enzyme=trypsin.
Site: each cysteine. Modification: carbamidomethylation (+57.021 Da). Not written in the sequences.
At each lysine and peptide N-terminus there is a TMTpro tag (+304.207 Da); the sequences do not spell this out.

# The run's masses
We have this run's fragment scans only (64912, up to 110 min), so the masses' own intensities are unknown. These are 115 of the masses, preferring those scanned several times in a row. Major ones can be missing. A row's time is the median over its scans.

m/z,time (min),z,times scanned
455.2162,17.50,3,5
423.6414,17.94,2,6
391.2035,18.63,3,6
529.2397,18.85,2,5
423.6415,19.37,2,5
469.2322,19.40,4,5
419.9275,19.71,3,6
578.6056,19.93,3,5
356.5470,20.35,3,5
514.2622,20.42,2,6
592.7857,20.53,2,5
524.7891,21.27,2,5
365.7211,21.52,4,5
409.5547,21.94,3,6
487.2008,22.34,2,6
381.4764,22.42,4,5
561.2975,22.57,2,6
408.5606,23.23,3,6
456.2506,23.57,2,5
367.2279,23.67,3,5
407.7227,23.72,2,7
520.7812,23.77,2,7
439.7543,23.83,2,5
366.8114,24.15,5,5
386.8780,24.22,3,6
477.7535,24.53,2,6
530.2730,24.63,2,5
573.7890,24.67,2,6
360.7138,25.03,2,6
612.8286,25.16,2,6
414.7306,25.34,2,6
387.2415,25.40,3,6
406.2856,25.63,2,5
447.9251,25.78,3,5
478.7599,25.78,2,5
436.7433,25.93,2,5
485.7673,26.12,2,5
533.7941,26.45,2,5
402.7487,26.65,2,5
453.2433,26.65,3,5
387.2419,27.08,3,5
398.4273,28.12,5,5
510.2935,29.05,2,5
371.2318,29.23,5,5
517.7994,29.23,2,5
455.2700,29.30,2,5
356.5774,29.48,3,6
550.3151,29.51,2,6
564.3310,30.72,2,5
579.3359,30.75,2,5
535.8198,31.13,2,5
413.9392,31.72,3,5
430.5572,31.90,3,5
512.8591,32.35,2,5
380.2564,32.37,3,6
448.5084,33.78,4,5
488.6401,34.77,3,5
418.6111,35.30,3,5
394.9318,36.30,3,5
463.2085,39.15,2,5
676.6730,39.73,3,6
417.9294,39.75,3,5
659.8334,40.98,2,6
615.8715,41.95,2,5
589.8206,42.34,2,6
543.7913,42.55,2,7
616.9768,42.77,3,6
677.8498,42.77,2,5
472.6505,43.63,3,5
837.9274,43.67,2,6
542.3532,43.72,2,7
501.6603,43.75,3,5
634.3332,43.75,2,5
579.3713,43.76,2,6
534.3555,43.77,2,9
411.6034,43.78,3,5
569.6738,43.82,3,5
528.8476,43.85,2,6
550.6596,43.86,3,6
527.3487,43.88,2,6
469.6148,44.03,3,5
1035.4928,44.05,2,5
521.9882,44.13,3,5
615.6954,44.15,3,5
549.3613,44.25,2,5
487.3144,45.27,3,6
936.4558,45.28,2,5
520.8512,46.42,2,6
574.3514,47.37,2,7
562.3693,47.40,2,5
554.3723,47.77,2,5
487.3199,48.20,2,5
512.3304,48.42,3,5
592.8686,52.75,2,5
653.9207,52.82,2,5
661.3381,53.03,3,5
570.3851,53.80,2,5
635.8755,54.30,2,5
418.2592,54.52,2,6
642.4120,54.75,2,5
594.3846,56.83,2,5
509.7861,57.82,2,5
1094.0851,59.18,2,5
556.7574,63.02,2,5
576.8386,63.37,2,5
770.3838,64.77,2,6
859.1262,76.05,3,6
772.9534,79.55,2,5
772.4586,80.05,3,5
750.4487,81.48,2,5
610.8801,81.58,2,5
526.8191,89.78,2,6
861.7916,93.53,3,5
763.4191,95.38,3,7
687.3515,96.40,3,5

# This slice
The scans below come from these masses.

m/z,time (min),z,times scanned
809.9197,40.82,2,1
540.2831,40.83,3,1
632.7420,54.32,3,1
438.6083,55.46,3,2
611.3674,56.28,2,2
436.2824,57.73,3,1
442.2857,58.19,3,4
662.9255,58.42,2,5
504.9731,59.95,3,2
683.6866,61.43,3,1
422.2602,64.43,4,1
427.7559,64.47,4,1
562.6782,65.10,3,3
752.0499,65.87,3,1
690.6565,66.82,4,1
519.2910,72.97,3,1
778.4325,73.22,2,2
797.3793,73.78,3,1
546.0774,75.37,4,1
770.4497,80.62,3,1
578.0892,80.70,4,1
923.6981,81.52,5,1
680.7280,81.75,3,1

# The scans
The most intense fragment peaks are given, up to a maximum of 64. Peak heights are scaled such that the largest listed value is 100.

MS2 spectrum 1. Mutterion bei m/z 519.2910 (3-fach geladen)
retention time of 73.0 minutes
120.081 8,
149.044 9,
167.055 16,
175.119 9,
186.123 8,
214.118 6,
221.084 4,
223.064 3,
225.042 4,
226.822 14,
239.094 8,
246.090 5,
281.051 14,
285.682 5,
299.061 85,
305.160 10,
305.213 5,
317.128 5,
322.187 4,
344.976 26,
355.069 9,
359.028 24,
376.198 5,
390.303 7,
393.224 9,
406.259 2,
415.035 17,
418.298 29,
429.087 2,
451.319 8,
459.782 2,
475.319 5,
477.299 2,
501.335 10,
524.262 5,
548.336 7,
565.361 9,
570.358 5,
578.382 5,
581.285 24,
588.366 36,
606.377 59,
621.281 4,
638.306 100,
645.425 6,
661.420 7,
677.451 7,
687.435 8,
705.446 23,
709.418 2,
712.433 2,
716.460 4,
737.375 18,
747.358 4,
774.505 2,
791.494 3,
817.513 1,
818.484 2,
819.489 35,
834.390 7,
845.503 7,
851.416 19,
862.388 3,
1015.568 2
Possible identities:
* ITSVNVGGMAFR (prob. 0.99)
Peak assignments: 175.119: y1 | 322.187: y2 | 393.224: y3 | 524.262: y4 | 581.285: y5 | 638.306: y6 | 737.375: y7 | 851.416: y8 | 418.298: b1 | 606.377: b3 | 705.446: b4 | 819.489: b5 | 305.160: y2-NH3 | 376.198: y3-NH3 | 621.281: y6-NH3 | 834.390: y8-NH3 | 501.335: b2-H2O | 588.366: b3-H2O | 687.435: b4-H2O | 1015.568: b8-NH3 | 390.303: a1 | 578.382: a3 | 677.451: a4 | 791.494: a5 | 186.123: VN-CO internal | 214.118: VN internal | 246.090: GGM internal | 317.128: GGMA internal | 120.081: immonium F | 305.213: whole tag

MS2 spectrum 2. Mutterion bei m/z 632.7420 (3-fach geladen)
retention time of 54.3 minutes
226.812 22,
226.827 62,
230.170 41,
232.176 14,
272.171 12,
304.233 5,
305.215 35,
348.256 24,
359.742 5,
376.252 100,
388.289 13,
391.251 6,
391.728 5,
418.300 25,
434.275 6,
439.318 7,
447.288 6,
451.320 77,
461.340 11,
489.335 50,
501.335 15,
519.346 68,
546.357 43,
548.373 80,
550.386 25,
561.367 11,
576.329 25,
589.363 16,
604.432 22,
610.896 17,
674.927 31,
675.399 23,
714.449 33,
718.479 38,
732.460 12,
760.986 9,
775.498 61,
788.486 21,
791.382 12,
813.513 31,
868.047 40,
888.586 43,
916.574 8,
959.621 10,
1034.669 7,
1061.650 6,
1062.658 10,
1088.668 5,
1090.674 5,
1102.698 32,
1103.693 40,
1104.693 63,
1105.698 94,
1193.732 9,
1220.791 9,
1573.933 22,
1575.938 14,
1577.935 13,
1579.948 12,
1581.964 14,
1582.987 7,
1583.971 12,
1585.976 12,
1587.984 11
Possible identities:
* AAEVLKQPK (prob. 0.99)
Peak assignments: 451.320: y1 | 548.373: y2 | 760.986: y8²⁺ | 376.252: b1 | 447.288: b2 | 576.329: b3 | 675.399: b4 | 788.486: b5 | 1220.791: b6 | 610.896: b6²⁺ | 674.927: b7²⁺ | 546.357: y4-NH3²⁺ | 714.449: b8-H2O²⁺ | 348.256: a1 | 305.215: whole tag

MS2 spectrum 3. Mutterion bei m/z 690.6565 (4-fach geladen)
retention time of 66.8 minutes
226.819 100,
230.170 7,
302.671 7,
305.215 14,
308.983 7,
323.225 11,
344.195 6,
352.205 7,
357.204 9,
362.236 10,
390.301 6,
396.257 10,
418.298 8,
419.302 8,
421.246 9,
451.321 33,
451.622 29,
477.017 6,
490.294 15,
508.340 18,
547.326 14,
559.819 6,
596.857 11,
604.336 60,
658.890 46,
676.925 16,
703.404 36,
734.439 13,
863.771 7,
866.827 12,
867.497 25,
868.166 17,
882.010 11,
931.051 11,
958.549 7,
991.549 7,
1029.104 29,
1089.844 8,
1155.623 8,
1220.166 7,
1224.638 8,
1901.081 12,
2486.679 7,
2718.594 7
Possible identities:
* GQNVPVVFFN[+0.9840]KEPSRK (prob. 0.99)
Peak assignments: 451.321: y1 | 396.257: y4²⁺ | 676.925: y6²⁺ | 451.622: y6³⁺ | 734.439: y7²⁺ | 931.051: y10²⁺ | 1029.104: y12²⁺ | 362.236: b1 | 490.294: b2 | 604.336: b3 | 703.404: b4 | 305.215: whole tag

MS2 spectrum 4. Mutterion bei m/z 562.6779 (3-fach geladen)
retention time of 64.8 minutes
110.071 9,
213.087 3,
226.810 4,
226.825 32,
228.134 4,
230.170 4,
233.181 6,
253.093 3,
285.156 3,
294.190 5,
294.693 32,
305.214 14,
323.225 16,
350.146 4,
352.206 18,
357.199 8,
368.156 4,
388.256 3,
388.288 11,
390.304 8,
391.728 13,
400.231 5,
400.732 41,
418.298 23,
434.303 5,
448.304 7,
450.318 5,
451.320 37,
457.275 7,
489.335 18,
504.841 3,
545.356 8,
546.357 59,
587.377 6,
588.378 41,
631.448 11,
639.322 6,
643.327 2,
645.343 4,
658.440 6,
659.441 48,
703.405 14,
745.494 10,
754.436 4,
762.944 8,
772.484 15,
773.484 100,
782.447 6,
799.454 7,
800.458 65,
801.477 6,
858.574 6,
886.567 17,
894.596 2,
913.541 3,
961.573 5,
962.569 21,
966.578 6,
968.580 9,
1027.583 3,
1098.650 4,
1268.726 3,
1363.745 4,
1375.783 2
Possible identities:
* IAGINIPDHK (prob. 0.99)
Peak assignments: 451.320: y1 | 588.378: y2 | 294.693: y2²⁺ | 703.405: y3 | 352.206: y3²⁺ | 800.458: y4 | 400.732: y4²⁺ | 913.541: y5 | 457.275: y5²⁺ | 1027.583: y6 | 1268.726: y9 | 418.298: b1 | 489.335: b2 | 546.357: b3 | 659.441: b4 | 773.484: b5 | 886.567: b6 | 1098.650: b8 | 782.447: y4-H2O | 391.728: y4-H2O²⁺ | 390.304: a1 | 631.448: a4 | 745.494: a5 | 858.574: a6 | 213.087: PD internal | 228.134: IN internal | 253.093: DH internal | 285.156: GIN internal | 350.146: PDH internal | 110.071: immonium H | 305.214: whole tag

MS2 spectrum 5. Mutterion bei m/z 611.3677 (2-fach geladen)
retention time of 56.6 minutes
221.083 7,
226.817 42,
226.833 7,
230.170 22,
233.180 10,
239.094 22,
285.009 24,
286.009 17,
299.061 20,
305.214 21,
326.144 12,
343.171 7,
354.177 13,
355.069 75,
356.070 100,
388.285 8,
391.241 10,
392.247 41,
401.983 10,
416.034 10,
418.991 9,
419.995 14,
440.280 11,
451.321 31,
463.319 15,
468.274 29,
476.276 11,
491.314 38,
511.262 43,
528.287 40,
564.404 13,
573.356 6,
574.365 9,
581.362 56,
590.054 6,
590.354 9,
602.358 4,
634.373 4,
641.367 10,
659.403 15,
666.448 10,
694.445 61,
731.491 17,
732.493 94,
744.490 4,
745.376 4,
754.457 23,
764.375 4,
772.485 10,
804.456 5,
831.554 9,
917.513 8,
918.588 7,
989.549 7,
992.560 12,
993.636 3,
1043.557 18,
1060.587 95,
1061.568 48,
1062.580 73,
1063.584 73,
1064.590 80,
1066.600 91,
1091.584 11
Possible identities:
* YLIPAGQR (prob. 0.90)
Peak assignments: 528.287: y5 | 641.367: y6 | 754.457: y7 | 468.274: b1 | 581.362: b2 | 694.445: b3 | 343.171: y3-NH3 | 511.262: y5-NH3 | 440.280: a1 | 666.448: a3 | 602.358: prec-H2O²⁺ | 305.214: whole tag

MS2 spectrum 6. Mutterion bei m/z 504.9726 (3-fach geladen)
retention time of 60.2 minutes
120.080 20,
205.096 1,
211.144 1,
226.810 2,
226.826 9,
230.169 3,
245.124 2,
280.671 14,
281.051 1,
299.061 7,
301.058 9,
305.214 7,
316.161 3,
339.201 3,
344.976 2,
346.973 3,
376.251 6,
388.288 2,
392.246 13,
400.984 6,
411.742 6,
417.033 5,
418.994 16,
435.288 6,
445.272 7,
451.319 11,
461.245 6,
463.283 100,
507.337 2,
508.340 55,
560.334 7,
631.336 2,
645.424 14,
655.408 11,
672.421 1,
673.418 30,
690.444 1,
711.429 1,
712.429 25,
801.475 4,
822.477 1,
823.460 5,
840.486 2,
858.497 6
Possible identities:
* SAPIQGFGK (prob. 0.99)
Peak assignments: 451.319: y1 | 508.340: y2 | 655.408: y3 | 712.429: y4 | 840.486: y5 | 392.246: b1 | 463.283: b2 | 560.334: b3 | 673.418: b4 | 801.475: b5 | 858.497: b6 | 823.460: y5-NH3 | 445.272: b2-H2O | 435.288: a2 | 645.424: a4 | 205.096: GF internal | 211.144: PI internal | 339.201: PIQ internal | 120.080: immonium F | 305.214: whole tag

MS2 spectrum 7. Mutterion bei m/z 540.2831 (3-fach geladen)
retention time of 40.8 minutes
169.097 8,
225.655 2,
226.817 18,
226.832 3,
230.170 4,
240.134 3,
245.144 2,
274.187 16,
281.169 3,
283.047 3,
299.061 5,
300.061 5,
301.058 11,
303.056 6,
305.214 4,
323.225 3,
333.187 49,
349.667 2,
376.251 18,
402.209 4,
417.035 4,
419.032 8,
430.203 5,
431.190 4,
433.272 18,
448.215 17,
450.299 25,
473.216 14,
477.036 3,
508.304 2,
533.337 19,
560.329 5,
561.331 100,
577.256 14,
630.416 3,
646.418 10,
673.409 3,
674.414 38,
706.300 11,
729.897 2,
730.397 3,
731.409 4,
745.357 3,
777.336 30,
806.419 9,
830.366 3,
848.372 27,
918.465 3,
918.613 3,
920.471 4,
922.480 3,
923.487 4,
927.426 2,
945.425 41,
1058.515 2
Possible identities:
* AGQLPAAEEN[+0.9840]GTR (prob. 0.99)
Peak assignments: 333.187: y3 | 448.215: y4 | 577.256: y5 | 706.300: y6 | 777.336: y7 | 848.372: y8 | 945.425: y9 | 473.216: y9²⁺ | 1058.515: y10 | 376.251: b1 | 433.272: b2 | 561.331: b3 | 674.414: b4 | 430.203: y4-H2O | 431.190: y4-NH3 | 830.366: y8-H2O | 533.337: a3 | 646.418: a4 | 169.097: PA internal | 240.134: PAA internal | 305.214: whole tag

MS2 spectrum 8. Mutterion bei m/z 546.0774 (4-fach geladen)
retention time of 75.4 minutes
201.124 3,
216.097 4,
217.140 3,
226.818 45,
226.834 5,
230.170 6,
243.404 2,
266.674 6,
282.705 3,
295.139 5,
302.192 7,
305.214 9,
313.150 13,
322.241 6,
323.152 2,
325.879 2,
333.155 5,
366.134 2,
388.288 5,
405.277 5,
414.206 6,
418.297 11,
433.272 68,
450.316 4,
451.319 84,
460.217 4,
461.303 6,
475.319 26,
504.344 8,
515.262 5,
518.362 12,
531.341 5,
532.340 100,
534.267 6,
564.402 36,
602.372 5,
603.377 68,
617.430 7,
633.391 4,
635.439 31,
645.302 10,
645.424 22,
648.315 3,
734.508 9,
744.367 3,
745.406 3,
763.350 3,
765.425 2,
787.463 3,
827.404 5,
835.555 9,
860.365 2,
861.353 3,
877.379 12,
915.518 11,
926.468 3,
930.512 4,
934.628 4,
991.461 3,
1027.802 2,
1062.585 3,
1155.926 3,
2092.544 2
Possible identities:
* QVAPSQFGQVTVALK (prob. 0.99)
Peak assignments: 451.319: y1 | 564.402: y2 | 282.705: y2²⁺ | 635.439: y3 | 734.508: y4 | 835.555: y5 | 934.628: y6 | 433.272: b1 | 532.340: b2 | 603.377: b3 | 787.463: b5 | 915.518: b6 | 1062.585: b7 | 617.430: y3-H2O | 405.277: a1 | 504.344: a2 | 201.124: VT internal | 216.097: SQ internal | 295.139: PSQ-H2O internal | 313.150: PSQ internal | 333.155: QFG internal | 460.217: PSQF internal | 645.302: PSQFGQ internal | 305.214: whole tag

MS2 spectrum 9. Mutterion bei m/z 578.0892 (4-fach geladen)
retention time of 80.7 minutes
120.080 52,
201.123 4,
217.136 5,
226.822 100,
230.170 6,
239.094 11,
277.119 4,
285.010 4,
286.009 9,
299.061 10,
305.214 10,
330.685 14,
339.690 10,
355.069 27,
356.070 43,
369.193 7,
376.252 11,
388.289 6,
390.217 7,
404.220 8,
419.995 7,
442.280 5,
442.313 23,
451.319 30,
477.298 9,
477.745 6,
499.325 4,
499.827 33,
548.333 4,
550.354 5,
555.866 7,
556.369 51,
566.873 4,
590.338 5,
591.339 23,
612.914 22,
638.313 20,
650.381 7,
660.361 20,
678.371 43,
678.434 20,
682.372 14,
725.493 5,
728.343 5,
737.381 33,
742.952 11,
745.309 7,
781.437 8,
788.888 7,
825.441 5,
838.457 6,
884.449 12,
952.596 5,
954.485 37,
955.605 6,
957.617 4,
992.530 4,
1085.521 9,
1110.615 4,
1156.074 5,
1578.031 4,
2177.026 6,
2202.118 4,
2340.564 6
Possible identities:
* ATNSFEMLLDKK (prob. 0.75)
* ATNSFEMILDKK (prob. 0.20)
Mass alone cannot separate the I and L versions.
Peak assignments (best match): 451.319: y1 | 442.313: y2²⁺ | 499.827: y3²⁺ | 556.369: y4²⁺ | 612.914: y5²⁺ | 678.434: y6²⁺ | 742.952: y7²⁺ | 376.252: b1 | 477.298: b2 | 591.339: b3 | 678.371: b4 | 825.441: b5 | 954.485: b6 | 1085.521: b7 | 660.361: b4-H2O | 650.381: a4 | 277.119: FE internal | 548.333: DK internal | 120.080: immonium F | 305.214: whole tag

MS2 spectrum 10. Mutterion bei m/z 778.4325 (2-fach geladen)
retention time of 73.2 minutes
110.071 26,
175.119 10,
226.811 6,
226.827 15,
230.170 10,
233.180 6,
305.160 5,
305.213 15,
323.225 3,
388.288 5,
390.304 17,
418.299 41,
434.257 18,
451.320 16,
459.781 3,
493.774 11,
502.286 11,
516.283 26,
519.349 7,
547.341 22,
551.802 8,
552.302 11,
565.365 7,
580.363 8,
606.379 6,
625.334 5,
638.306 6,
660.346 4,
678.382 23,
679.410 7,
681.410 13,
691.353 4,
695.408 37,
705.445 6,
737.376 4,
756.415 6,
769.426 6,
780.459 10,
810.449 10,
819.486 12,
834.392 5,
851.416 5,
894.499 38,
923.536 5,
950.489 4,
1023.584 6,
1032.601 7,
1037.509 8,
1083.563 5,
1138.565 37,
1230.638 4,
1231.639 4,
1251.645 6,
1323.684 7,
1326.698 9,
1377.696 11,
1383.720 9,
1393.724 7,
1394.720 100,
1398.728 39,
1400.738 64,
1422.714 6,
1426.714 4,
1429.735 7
Same neutral mass as scan 1, in a different charge state and at about the same time. Recurring here: that scan's b1, b3, b4, b5, y1, y6, y7 and y8.
Possible identities:
* ITSVNVGGMAFR (prob. 0.99)
Peak assignments: 175.119: y1 | 638.306: y6 | 737.376: y7 | 851.416: y8 | 950.489: y9 | 1037.509: y10 | 1138.565: y11 | 418.299: b1 | 519.349: b2 | 606.379: b3 | 705.445: b4 | 819.486: b5 | 1032.601: b8 | 305.160: y2-NH3 | 834.392: y8-NH3 | 390.304: a1 | 769.426: prec-H2O²⁺ | 305.213: whole tag
Likely also present: IFNTNHAFCLETEK/3 at m/z 778.08, with 451.320: y1 | 565.365: b2 | 580.363: y2 | 679.410: b3 | 681.410: y3 | 780.459: b4 | 810.449: y4 | 894.499: b5 | 923.536: y5 | 1083.563: y6 | 1230.638: y7

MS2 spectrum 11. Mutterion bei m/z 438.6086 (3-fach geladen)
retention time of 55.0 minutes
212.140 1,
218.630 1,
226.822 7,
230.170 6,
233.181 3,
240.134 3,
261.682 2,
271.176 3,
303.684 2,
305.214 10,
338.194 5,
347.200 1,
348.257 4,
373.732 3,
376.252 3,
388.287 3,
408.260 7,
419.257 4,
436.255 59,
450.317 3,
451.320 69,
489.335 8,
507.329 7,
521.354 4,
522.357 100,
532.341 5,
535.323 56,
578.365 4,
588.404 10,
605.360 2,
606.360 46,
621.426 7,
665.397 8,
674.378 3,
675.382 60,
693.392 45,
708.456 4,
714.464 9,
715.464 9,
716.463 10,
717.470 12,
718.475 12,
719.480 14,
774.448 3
Possible identities:
* MVASVAK (prob. 0.99)
Peak assignments: 451.320: y1 | 522.357: y2 | 261.682: y2²⁺ | 621.426: y3 | 708.456: y4 | 436.255: b1 | 535.323: b2 | 606.360: b3 | 693.392: b4 | 675.382: b4-H2O | 774.448: b5-H2O | 408.260: a1 | 507.329: a2 | 578.365: a3 | 665.397: a4 | 305.214: whole tag

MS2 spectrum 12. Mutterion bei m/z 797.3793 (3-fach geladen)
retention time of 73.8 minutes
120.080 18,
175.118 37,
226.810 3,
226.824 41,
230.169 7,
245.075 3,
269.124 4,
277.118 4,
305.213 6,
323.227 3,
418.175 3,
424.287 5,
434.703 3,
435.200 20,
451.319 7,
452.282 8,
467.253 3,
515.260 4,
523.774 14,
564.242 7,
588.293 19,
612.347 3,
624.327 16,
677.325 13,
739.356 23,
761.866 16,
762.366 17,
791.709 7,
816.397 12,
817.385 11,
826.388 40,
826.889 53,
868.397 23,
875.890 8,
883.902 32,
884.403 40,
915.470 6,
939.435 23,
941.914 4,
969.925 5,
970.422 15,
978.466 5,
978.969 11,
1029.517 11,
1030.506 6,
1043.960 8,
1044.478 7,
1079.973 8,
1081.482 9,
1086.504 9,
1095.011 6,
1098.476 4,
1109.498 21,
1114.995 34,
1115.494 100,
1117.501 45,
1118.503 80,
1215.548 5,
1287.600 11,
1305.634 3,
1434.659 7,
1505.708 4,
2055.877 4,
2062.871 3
Possible identities:
* FGDDEAFEENVRLEMER (prob. 0.99)
Peak assignments: 175.118: y1 | 435.200: y3 | 564.242: y4 | 677.325: y5 | 523.774: y8²⁺ | 588.293: y9²⁺ | 761.866: y12²⁺ | 826.388: y13²⁺ | 883.902: y14²⁺ | 969.925: y16²⁺ | 452.282: b1 | 624.327: b3 | 739.356: b4 | 868.397: b5 | 939.435: b6 | 1086.504: b7 | 1215.548: b8 | 978.466: b14²⁺ | 418.175: y3-NH3 | 816.397: y6-NH3 | 915.470: y7-NH3 | 1029.517: y8-NH3 | 515.260: y8-NH3²⁺ | 1287.600: y10-NH3 | 1434.659: y11-NH3 | 1505.708: y12-NH3 | 817.385: y13-H2O²⁺ | 424.287: a1 | 791.709: prec-NH3³⁺ | 245.075: DE internal | 277.118: FE internal | 120.080: immonium F | 305.213: whole tag | 762.366: y12²⁺ M+1 | 826.889: y13²⁺ M+1 | 884.403: y14²⁺ M+1 | 978.969: b14²⁺ M+1

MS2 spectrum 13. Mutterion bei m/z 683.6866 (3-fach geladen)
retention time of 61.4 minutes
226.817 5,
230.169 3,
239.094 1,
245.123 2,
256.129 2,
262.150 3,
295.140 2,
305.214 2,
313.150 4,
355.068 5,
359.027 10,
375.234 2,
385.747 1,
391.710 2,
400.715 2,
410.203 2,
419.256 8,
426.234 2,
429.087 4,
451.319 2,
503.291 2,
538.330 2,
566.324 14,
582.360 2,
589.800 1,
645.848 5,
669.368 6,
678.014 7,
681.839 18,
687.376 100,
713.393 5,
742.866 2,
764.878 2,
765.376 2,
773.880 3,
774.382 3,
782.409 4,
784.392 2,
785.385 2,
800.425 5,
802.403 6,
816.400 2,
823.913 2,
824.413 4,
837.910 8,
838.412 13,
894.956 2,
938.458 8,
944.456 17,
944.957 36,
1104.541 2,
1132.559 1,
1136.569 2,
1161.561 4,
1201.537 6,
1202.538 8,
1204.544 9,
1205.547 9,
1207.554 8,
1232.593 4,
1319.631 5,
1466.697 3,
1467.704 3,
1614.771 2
Possible identities:
* NFFSAGYRDPSQISR (prob. 0.99)
Peak assignments: 262.150: y2 | 375.234: y3 | 503.291: y4 | 687.376: y6 | 802.403: y7 | 589.800: y10²⁺ | 419.256: b1 | 566.324: b2 | 713.393: b3 | 800.425: b4 | 681.839: b9²⁺ | 773.880: b11²⁺ | 837.910: b12²⁺ | 245.123: y2-NH3 | 669.368: y6-H2O | 784.392: y7-H2O | 1104.541: y9-NH3 | 1161.561: y10-NH3 | 1232.593: y11-NH3 | 1319.631: y12-NH3 | 1466.697: y13-NH3 | 782.409: b4-H2O | 764.878: b11-H2O²⁺ | 765.376: b11-NH3²⁺ | 538.330: a2 | 678.014: prec-NH3³⁺ | 295.140: PSQ-H2O internal | 313.150: PSQ internal | 426.234: PSQI internal | 305.214: whole tag | 774.382: b11²⁺ M+1 | 838.412: b12²⁺ M+1 | 1467.704: y13-NH3 M+1

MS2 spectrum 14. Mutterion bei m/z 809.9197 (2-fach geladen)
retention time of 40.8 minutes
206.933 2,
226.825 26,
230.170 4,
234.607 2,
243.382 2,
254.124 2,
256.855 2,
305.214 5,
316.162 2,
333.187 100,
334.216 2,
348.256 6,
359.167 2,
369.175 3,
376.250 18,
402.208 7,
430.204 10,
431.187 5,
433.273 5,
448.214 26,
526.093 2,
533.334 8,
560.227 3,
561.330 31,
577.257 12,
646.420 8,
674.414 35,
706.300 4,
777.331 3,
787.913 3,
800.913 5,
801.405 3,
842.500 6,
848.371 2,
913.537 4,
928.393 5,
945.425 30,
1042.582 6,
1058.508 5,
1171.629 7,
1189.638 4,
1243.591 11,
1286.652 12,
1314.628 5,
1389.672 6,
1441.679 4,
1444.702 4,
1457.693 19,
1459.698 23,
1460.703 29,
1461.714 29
Same neutral mass as scan 7, in a different charge state and at about the same time. Shared peaks include scan 7's y3, y4, y5, y6, y7, y8, y9 and y10.
Possible identities:
* AGQLPAAEEN[+0.9840]GTR (prob. 0.99)
Peak assignments: 333.187: y3 | 448.214: y4 | 577.257: y5 | 706.300: y6 | 777.331: y7 | 848.371: y8 | 945.425: y9 | 1058.508: y10 | 1243.591: y12 | 376.250: b1 | 433.273: b2 | 561.330: b3 | 674.414: b4 | 842.500: b6 | 913.537: b7 | 1042.582: b8 | 1171.629: b9 | 1286.652: b10 | 316.162: y3-NH3 | 430.204: y4-H2O | 431.187: y4-NH3 | 560.227: y5-NH3 | 928.393: y9-NH3 | 348.256: a1 | 533.334: a3 | 646.420: a4 | 800.913: prec-H2O²⁺ | 801.405: prec-NH3²⁺ | 369.175: PAAE internal | 305.214: whole tag

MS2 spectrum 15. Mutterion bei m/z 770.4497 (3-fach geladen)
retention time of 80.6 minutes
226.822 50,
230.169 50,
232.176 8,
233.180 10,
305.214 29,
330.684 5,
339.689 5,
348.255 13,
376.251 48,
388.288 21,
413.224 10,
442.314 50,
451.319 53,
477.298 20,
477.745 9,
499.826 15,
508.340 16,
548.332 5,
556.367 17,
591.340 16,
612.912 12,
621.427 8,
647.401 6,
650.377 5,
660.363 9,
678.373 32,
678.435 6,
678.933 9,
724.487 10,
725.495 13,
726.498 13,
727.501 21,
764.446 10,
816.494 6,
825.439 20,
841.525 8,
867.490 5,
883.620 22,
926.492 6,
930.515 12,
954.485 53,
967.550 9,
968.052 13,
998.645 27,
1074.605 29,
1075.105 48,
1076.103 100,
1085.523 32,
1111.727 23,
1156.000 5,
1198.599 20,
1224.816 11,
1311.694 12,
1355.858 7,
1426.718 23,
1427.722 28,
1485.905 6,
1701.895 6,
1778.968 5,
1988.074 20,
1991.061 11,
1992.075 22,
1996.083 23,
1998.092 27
Possible identities:
* ATNSFEMLLDKK (prob. 0.75)
* ATNSFEMILDKK (prob. 0.20)
Mass alone cannot separate the I and L versions.
Peak assignments (best match): 451.319: y1 | 883.620: y2 | 442.314: y2²⁺ | 998.645: y3 | 499.826: y3²⁺ | 1111.727: y4 | 556.367: y4²⁺ | 1224.816: y5 | 612.912: y5²⁺ | 1355.858: y6 | 678.435: y6²⁺ | 816.494: y8²⁺ | 967.550: y11²⁺ | 376.251: b1 | 477.298: b2 | 591.340: b3 | 678.373: b4 | 825.439: b5 | 954.485: b6 | 1085.523: b7 | 1198.599: b8 | 1311.694: b9 | 1426.718: b10 | 660.363: b4-H2O | 348.255: a1 | 650.377: a4 | 926.492: a6 | 764.446: prec-H2O³⁺ | 548.332: DK internal | 305.214: whole tag | 678.933: y6²⁺ M+1 | 968.052: y11²⁺ M+1 | 1427.722: b10 M+1

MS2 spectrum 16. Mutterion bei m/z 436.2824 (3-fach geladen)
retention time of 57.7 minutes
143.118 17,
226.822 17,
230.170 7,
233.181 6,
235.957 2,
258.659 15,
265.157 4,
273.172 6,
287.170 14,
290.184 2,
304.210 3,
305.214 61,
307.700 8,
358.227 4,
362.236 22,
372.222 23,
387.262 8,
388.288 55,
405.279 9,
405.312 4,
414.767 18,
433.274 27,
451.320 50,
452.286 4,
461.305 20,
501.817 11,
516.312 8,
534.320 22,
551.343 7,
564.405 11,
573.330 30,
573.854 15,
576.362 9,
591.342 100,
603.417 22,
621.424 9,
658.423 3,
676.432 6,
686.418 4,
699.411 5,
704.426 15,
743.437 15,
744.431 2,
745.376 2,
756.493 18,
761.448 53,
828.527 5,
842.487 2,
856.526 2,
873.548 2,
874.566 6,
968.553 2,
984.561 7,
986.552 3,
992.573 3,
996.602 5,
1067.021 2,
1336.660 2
Possible identities: none found

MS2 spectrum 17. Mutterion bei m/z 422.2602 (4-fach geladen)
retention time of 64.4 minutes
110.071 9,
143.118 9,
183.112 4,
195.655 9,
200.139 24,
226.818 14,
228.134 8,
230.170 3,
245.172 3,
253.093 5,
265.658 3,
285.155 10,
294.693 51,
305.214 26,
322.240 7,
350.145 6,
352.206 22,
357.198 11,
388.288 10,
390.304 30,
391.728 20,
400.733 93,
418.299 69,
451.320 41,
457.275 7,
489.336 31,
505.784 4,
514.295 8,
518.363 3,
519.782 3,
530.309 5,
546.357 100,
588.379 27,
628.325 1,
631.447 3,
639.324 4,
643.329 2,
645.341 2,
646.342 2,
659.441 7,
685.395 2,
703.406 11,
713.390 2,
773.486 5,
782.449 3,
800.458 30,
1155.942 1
The same neutral mass as scan 4, in a different charge state and at about the same time. Shared peaks include that scan's y1, y2, y2²⁺, y3, y3²⁺, y4, y4²⁺ and y5²⁺.
Possible identities:
* IAGINIPDHK (prob. 0.99)
Peak assignments: 451.320: y1 | 588.379: y2 | 294.693: y2²⁺ | 703.406: y3 | 352.206: y3²⁺ | 800.458: y4 | 400.733: y4²⁺ | 457.275: y5²⁺ | 514.295: y6²⁺ | 418.299: b1 | 489.336: b2 | 546.357: b3 | 659.441: b4 | 773.486: b5 | 685.395: y3-H2O | 782.449: y4-H2O | 391.728: y4-H2O²⁺ | 505.784: y6-NH3²⁺ | 390.304: a1 | 518.363: a3 | 631.447: a4 | 200.139: IN-CO internal | 228.134: IN internal | 253.093: DH internal | 285.155: GIN internal | 350.145: PDH internal | 110.071: immonium H | 305.214: whole tag

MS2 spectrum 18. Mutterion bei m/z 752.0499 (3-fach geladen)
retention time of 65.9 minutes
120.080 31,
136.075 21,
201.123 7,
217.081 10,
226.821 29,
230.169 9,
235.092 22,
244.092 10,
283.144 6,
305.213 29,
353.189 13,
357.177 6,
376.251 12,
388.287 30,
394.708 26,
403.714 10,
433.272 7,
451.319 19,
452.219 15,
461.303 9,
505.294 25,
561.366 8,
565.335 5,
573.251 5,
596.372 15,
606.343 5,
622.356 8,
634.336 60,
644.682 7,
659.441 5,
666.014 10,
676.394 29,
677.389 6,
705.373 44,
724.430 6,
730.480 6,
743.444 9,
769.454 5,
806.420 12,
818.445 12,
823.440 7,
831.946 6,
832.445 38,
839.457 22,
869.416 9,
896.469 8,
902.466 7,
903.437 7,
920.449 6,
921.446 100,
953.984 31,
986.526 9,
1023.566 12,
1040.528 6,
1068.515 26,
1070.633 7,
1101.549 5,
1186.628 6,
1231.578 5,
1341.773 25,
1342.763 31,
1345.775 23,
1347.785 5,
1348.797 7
Possible identities:
* AEEATDFYKQDLSE (prob. 0.99)
Peak assignments: 235.092: y2 | 1023.566: y6 | 1186.628: y7 | 376.251: b1 | 505.294: b2 | 634.336: b3 | 705.373: b4 | 806.420: b5 | 921.446: b6 | 1068.515: b7 | 1231.578: b8 | 832.445: b9²⁺ | 896.469: b10²⁺ | 953.984: b11²⁺ | 217.081: y2-H2O | 573.251: y5-H2O | 903.437: b6-H2O | 823.440: b9-H2O²⁺ | 606.343: a3 | 201.123: LS internal | 244.092: QD internal | 357.177: QDL internal | 561.366: KQ internal | 596.372: YK internal | 676.394: KQD internal | 724.430: YKQ internal | 743.444: FYK internal | 839.457: YKQD internal | 120.080: immonium F | 136.075: immonium Y | 305.213: whole tag

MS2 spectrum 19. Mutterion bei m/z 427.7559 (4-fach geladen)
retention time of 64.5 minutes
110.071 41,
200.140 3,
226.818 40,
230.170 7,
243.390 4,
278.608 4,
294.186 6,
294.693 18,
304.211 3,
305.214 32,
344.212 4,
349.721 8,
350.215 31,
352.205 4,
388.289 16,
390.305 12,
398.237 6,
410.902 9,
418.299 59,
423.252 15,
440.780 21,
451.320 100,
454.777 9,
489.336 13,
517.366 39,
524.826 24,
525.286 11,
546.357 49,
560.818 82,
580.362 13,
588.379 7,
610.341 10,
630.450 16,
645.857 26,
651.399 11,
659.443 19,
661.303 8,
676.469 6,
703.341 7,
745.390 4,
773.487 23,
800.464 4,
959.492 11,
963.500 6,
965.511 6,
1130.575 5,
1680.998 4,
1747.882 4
Possible identities: none found

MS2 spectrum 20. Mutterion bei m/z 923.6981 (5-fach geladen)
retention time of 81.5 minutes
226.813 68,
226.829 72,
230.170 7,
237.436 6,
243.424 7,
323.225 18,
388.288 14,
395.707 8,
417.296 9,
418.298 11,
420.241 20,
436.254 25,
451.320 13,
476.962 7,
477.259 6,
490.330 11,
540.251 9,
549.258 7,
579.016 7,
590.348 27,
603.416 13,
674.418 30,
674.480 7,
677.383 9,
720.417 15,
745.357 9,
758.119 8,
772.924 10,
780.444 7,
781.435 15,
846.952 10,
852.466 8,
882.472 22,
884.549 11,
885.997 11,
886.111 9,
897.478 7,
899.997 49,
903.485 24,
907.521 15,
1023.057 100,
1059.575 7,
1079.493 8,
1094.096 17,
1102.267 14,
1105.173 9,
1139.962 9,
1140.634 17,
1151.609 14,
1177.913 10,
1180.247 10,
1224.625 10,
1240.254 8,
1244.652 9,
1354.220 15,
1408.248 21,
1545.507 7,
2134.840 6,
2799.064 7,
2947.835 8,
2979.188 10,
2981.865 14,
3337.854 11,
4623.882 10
Possible identities:
* MPSSTSDSVLGKPMVSVDAAPAIAMPPRPYVPPVQQQR as its M+1 isotope (prob. 0.90)
Peak assignments: 852.466: y7 | 781.435: y13²⁺ | 846.952: y14²⁺ | 882.472: y15²⁺ | 1023.057: y18²⁺ | 1094.096: y20²⁺ | 1151.609: y21²⁺ | 1244.652: y23²⁺ | 1408.248: y26²⁺ | 1102.267: y28³⁺ | 1139.962: y29³⁺ | 436.254: b1 | 899.997: b12²⁺ | 772.924: y13-NH3²⁺ | 1079.493: b8-H2O | 603.416: LGK internal

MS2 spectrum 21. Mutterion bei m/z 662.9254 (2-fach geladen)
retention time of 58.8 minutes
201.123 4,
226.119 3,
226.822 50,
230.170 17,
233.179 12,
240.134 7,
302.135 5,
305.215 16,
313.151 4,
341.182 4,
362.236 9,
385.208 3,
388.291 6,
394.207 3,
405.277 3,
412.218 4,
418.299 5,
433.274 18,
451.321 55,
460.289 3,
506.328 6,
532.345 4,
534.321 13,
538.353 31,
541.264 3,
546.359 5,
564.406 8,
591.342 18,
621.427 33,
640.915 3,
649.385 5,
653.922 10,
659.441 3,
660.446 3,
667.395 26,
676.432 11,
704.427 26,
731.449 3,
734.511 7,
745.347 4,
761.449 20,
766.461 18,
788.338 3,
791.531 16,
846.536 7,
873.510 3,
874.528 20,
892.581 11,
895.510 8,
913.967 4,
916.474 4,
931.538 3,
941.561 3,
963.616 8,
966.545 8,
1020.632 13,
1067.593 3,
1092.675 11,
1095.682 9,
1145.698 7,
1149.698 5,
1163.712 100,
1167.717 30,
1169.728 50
Possible identities:
* GATGLGLK (prob. 0.99)
Peak assignments: 451.321: y1 | 564.406: y2 | 621.427: y3 | 734.511: y4 | 791.531: y5 | 892.581: y6 | 963.616: y7 | 362.236: b1 | 433.274: b2 | 534.321: b3 | 591.342: b4 | 704.427: b5 | 761.449: b6 | 874.528: b7 | 405.277: a2 | 506.328: a3 | 676.432: a5 | 846.536: a7 | 653.922: prec-H2O²⁺ | 305.215: whole tag

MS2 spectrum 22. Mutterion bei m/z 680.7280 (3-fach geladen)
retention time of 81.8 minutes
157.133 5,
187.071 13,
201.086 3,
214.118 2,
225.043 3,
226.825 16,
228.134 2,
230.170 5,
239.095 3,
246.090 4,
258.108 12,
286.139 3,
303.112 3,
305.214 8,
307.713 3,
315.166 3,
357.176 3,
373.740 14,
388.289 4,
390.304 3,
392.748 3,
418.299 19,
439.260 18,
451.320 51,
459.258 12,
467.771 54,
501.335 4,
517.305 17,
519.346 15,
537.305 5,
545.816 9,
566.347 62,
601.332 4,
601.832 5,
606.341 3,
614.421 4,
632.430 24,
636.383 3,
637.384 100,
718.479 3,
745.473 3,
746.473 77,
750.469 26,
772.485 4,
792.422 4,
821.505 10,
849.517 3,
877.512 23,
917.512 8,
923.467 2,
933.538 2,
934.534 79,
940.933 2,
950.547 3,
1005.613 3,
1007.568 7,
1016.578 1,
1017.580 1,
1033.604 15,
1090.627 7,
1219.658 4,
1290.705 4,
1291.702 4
Possible identities:
* ITLNMGVGEAIADK (prob. 0.99)
Peak assignments: 451.320: y1 | 566.347: y2 | 637.384: y3 | 750.469: y4 | 821.505: y5 | 950.547: y6 | 1007.568: y7 | 418.299: b1 | 519.346: b2 | 632.430: b3 | 746.473: b4 | 877.512: b5 | 934.534: b6 | 1033.604: b7 | 1090.627: b8 | 1219.658: b9 | 1290.705: b10 | 501.335: b2-H2O | 614.421: b3-H2O | 917.512: b6-NH3 | 1016.578: b7-NH3 | 390.304: a1 | 718.479: a4 | 849.517: a5 | 1005.613: a7 | 187.071: GE internal | 201.086: EA internal | 214.118: GVG internal | 228.134: LN internal | 246.090: NM internal | 258.108: GEA internal | 286.139: VGE internal | 303.112: NMG internal | 357.176: VGEA internal | 305.214: whole tag | 1291.702: b10 M+1

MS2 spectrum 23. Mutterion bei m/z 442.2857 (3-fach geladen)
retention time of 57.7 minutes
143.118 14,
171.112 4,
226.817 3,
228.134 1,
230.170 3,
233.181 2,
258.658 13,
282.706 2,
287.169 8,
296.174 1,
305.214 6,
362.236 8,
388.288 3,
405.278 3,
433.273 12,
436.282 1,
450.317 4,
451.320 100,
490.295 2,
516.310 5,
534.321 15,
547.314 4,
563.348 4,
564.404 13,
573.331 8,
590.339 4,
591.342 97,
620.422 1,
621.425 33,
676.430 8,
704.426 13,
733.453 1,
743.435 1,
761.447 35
Same neutral mass as scan 21, in a different charge state. Recurring here: scan 21's b2, b3, b4, b5, b6, y1, y2 and y3.
Possible identities:
* GATGLGLK (prob. 0.99)
Peak assignments: 451.320: y1 | 564.404: y2 | 282.706: y2²⁺ | 621.425: y3 | 362.236: b1 | 433.273: b2 | 534.321: b3 | 591.342: b4 | 704.426: b5 | 761.447: b6 | 516.310: b3-H2O | 573.331: b4-H2O | 743.435: b6-H2O | 405.278: a2 | 563.348: a4 | 676.430: a5 | 733.453: a6 | 436.282: prec-H2O³⁺ | 143.118: GL-CO internal | 171.112: GL internal | 228.134: GLG internal | 305.214: whole tag

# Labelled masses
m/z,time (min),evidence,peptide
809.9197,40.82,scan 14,AGQLPAAEEN[+0.9840]GTR
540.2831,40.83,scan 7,AGQLPAAEEN[+0.9840]GTR
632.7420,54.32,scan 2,AAEVLKQPK
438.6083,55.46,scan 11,MVASVAK
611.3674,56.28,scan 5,YLIPAGQR
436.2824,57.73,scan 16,unknown
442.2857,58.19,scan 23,GATGLGLK
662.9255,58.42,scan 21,GATGLGLK
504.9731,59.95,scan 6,SAPIQGFGK
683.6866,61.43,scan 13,NFFSAGYRDPSQISR
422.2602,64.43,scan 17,IAGINIPDHK
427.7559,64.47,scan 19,unknown
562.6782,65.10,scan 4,IAGINIPDHK
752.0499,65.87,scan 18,AEEATDFYKQDLSE
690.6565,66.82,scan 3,GQNVPVVFFN[+0.9840]KEPSRK
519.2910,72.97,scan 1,ITSVNVGGMAFR
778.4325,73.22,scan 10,ITSVNVGGMAFR
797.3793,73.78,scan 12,FGDDEAFEENVRLEMER
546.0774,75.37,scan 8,QVAPSQFGQVTVALK
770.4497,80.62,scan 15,ATNSFEMLLDKK (I or L uncertain)
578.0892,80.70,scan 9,ATNSFEMLLDKK (I or L uncertain)
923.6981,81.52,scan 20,MPSSTSDSVLGKPMVSVDAAPAIAMPPRPYVPPVQQQR as its M+1 isotope
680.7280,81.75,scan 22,ITLNMGVGEAIADK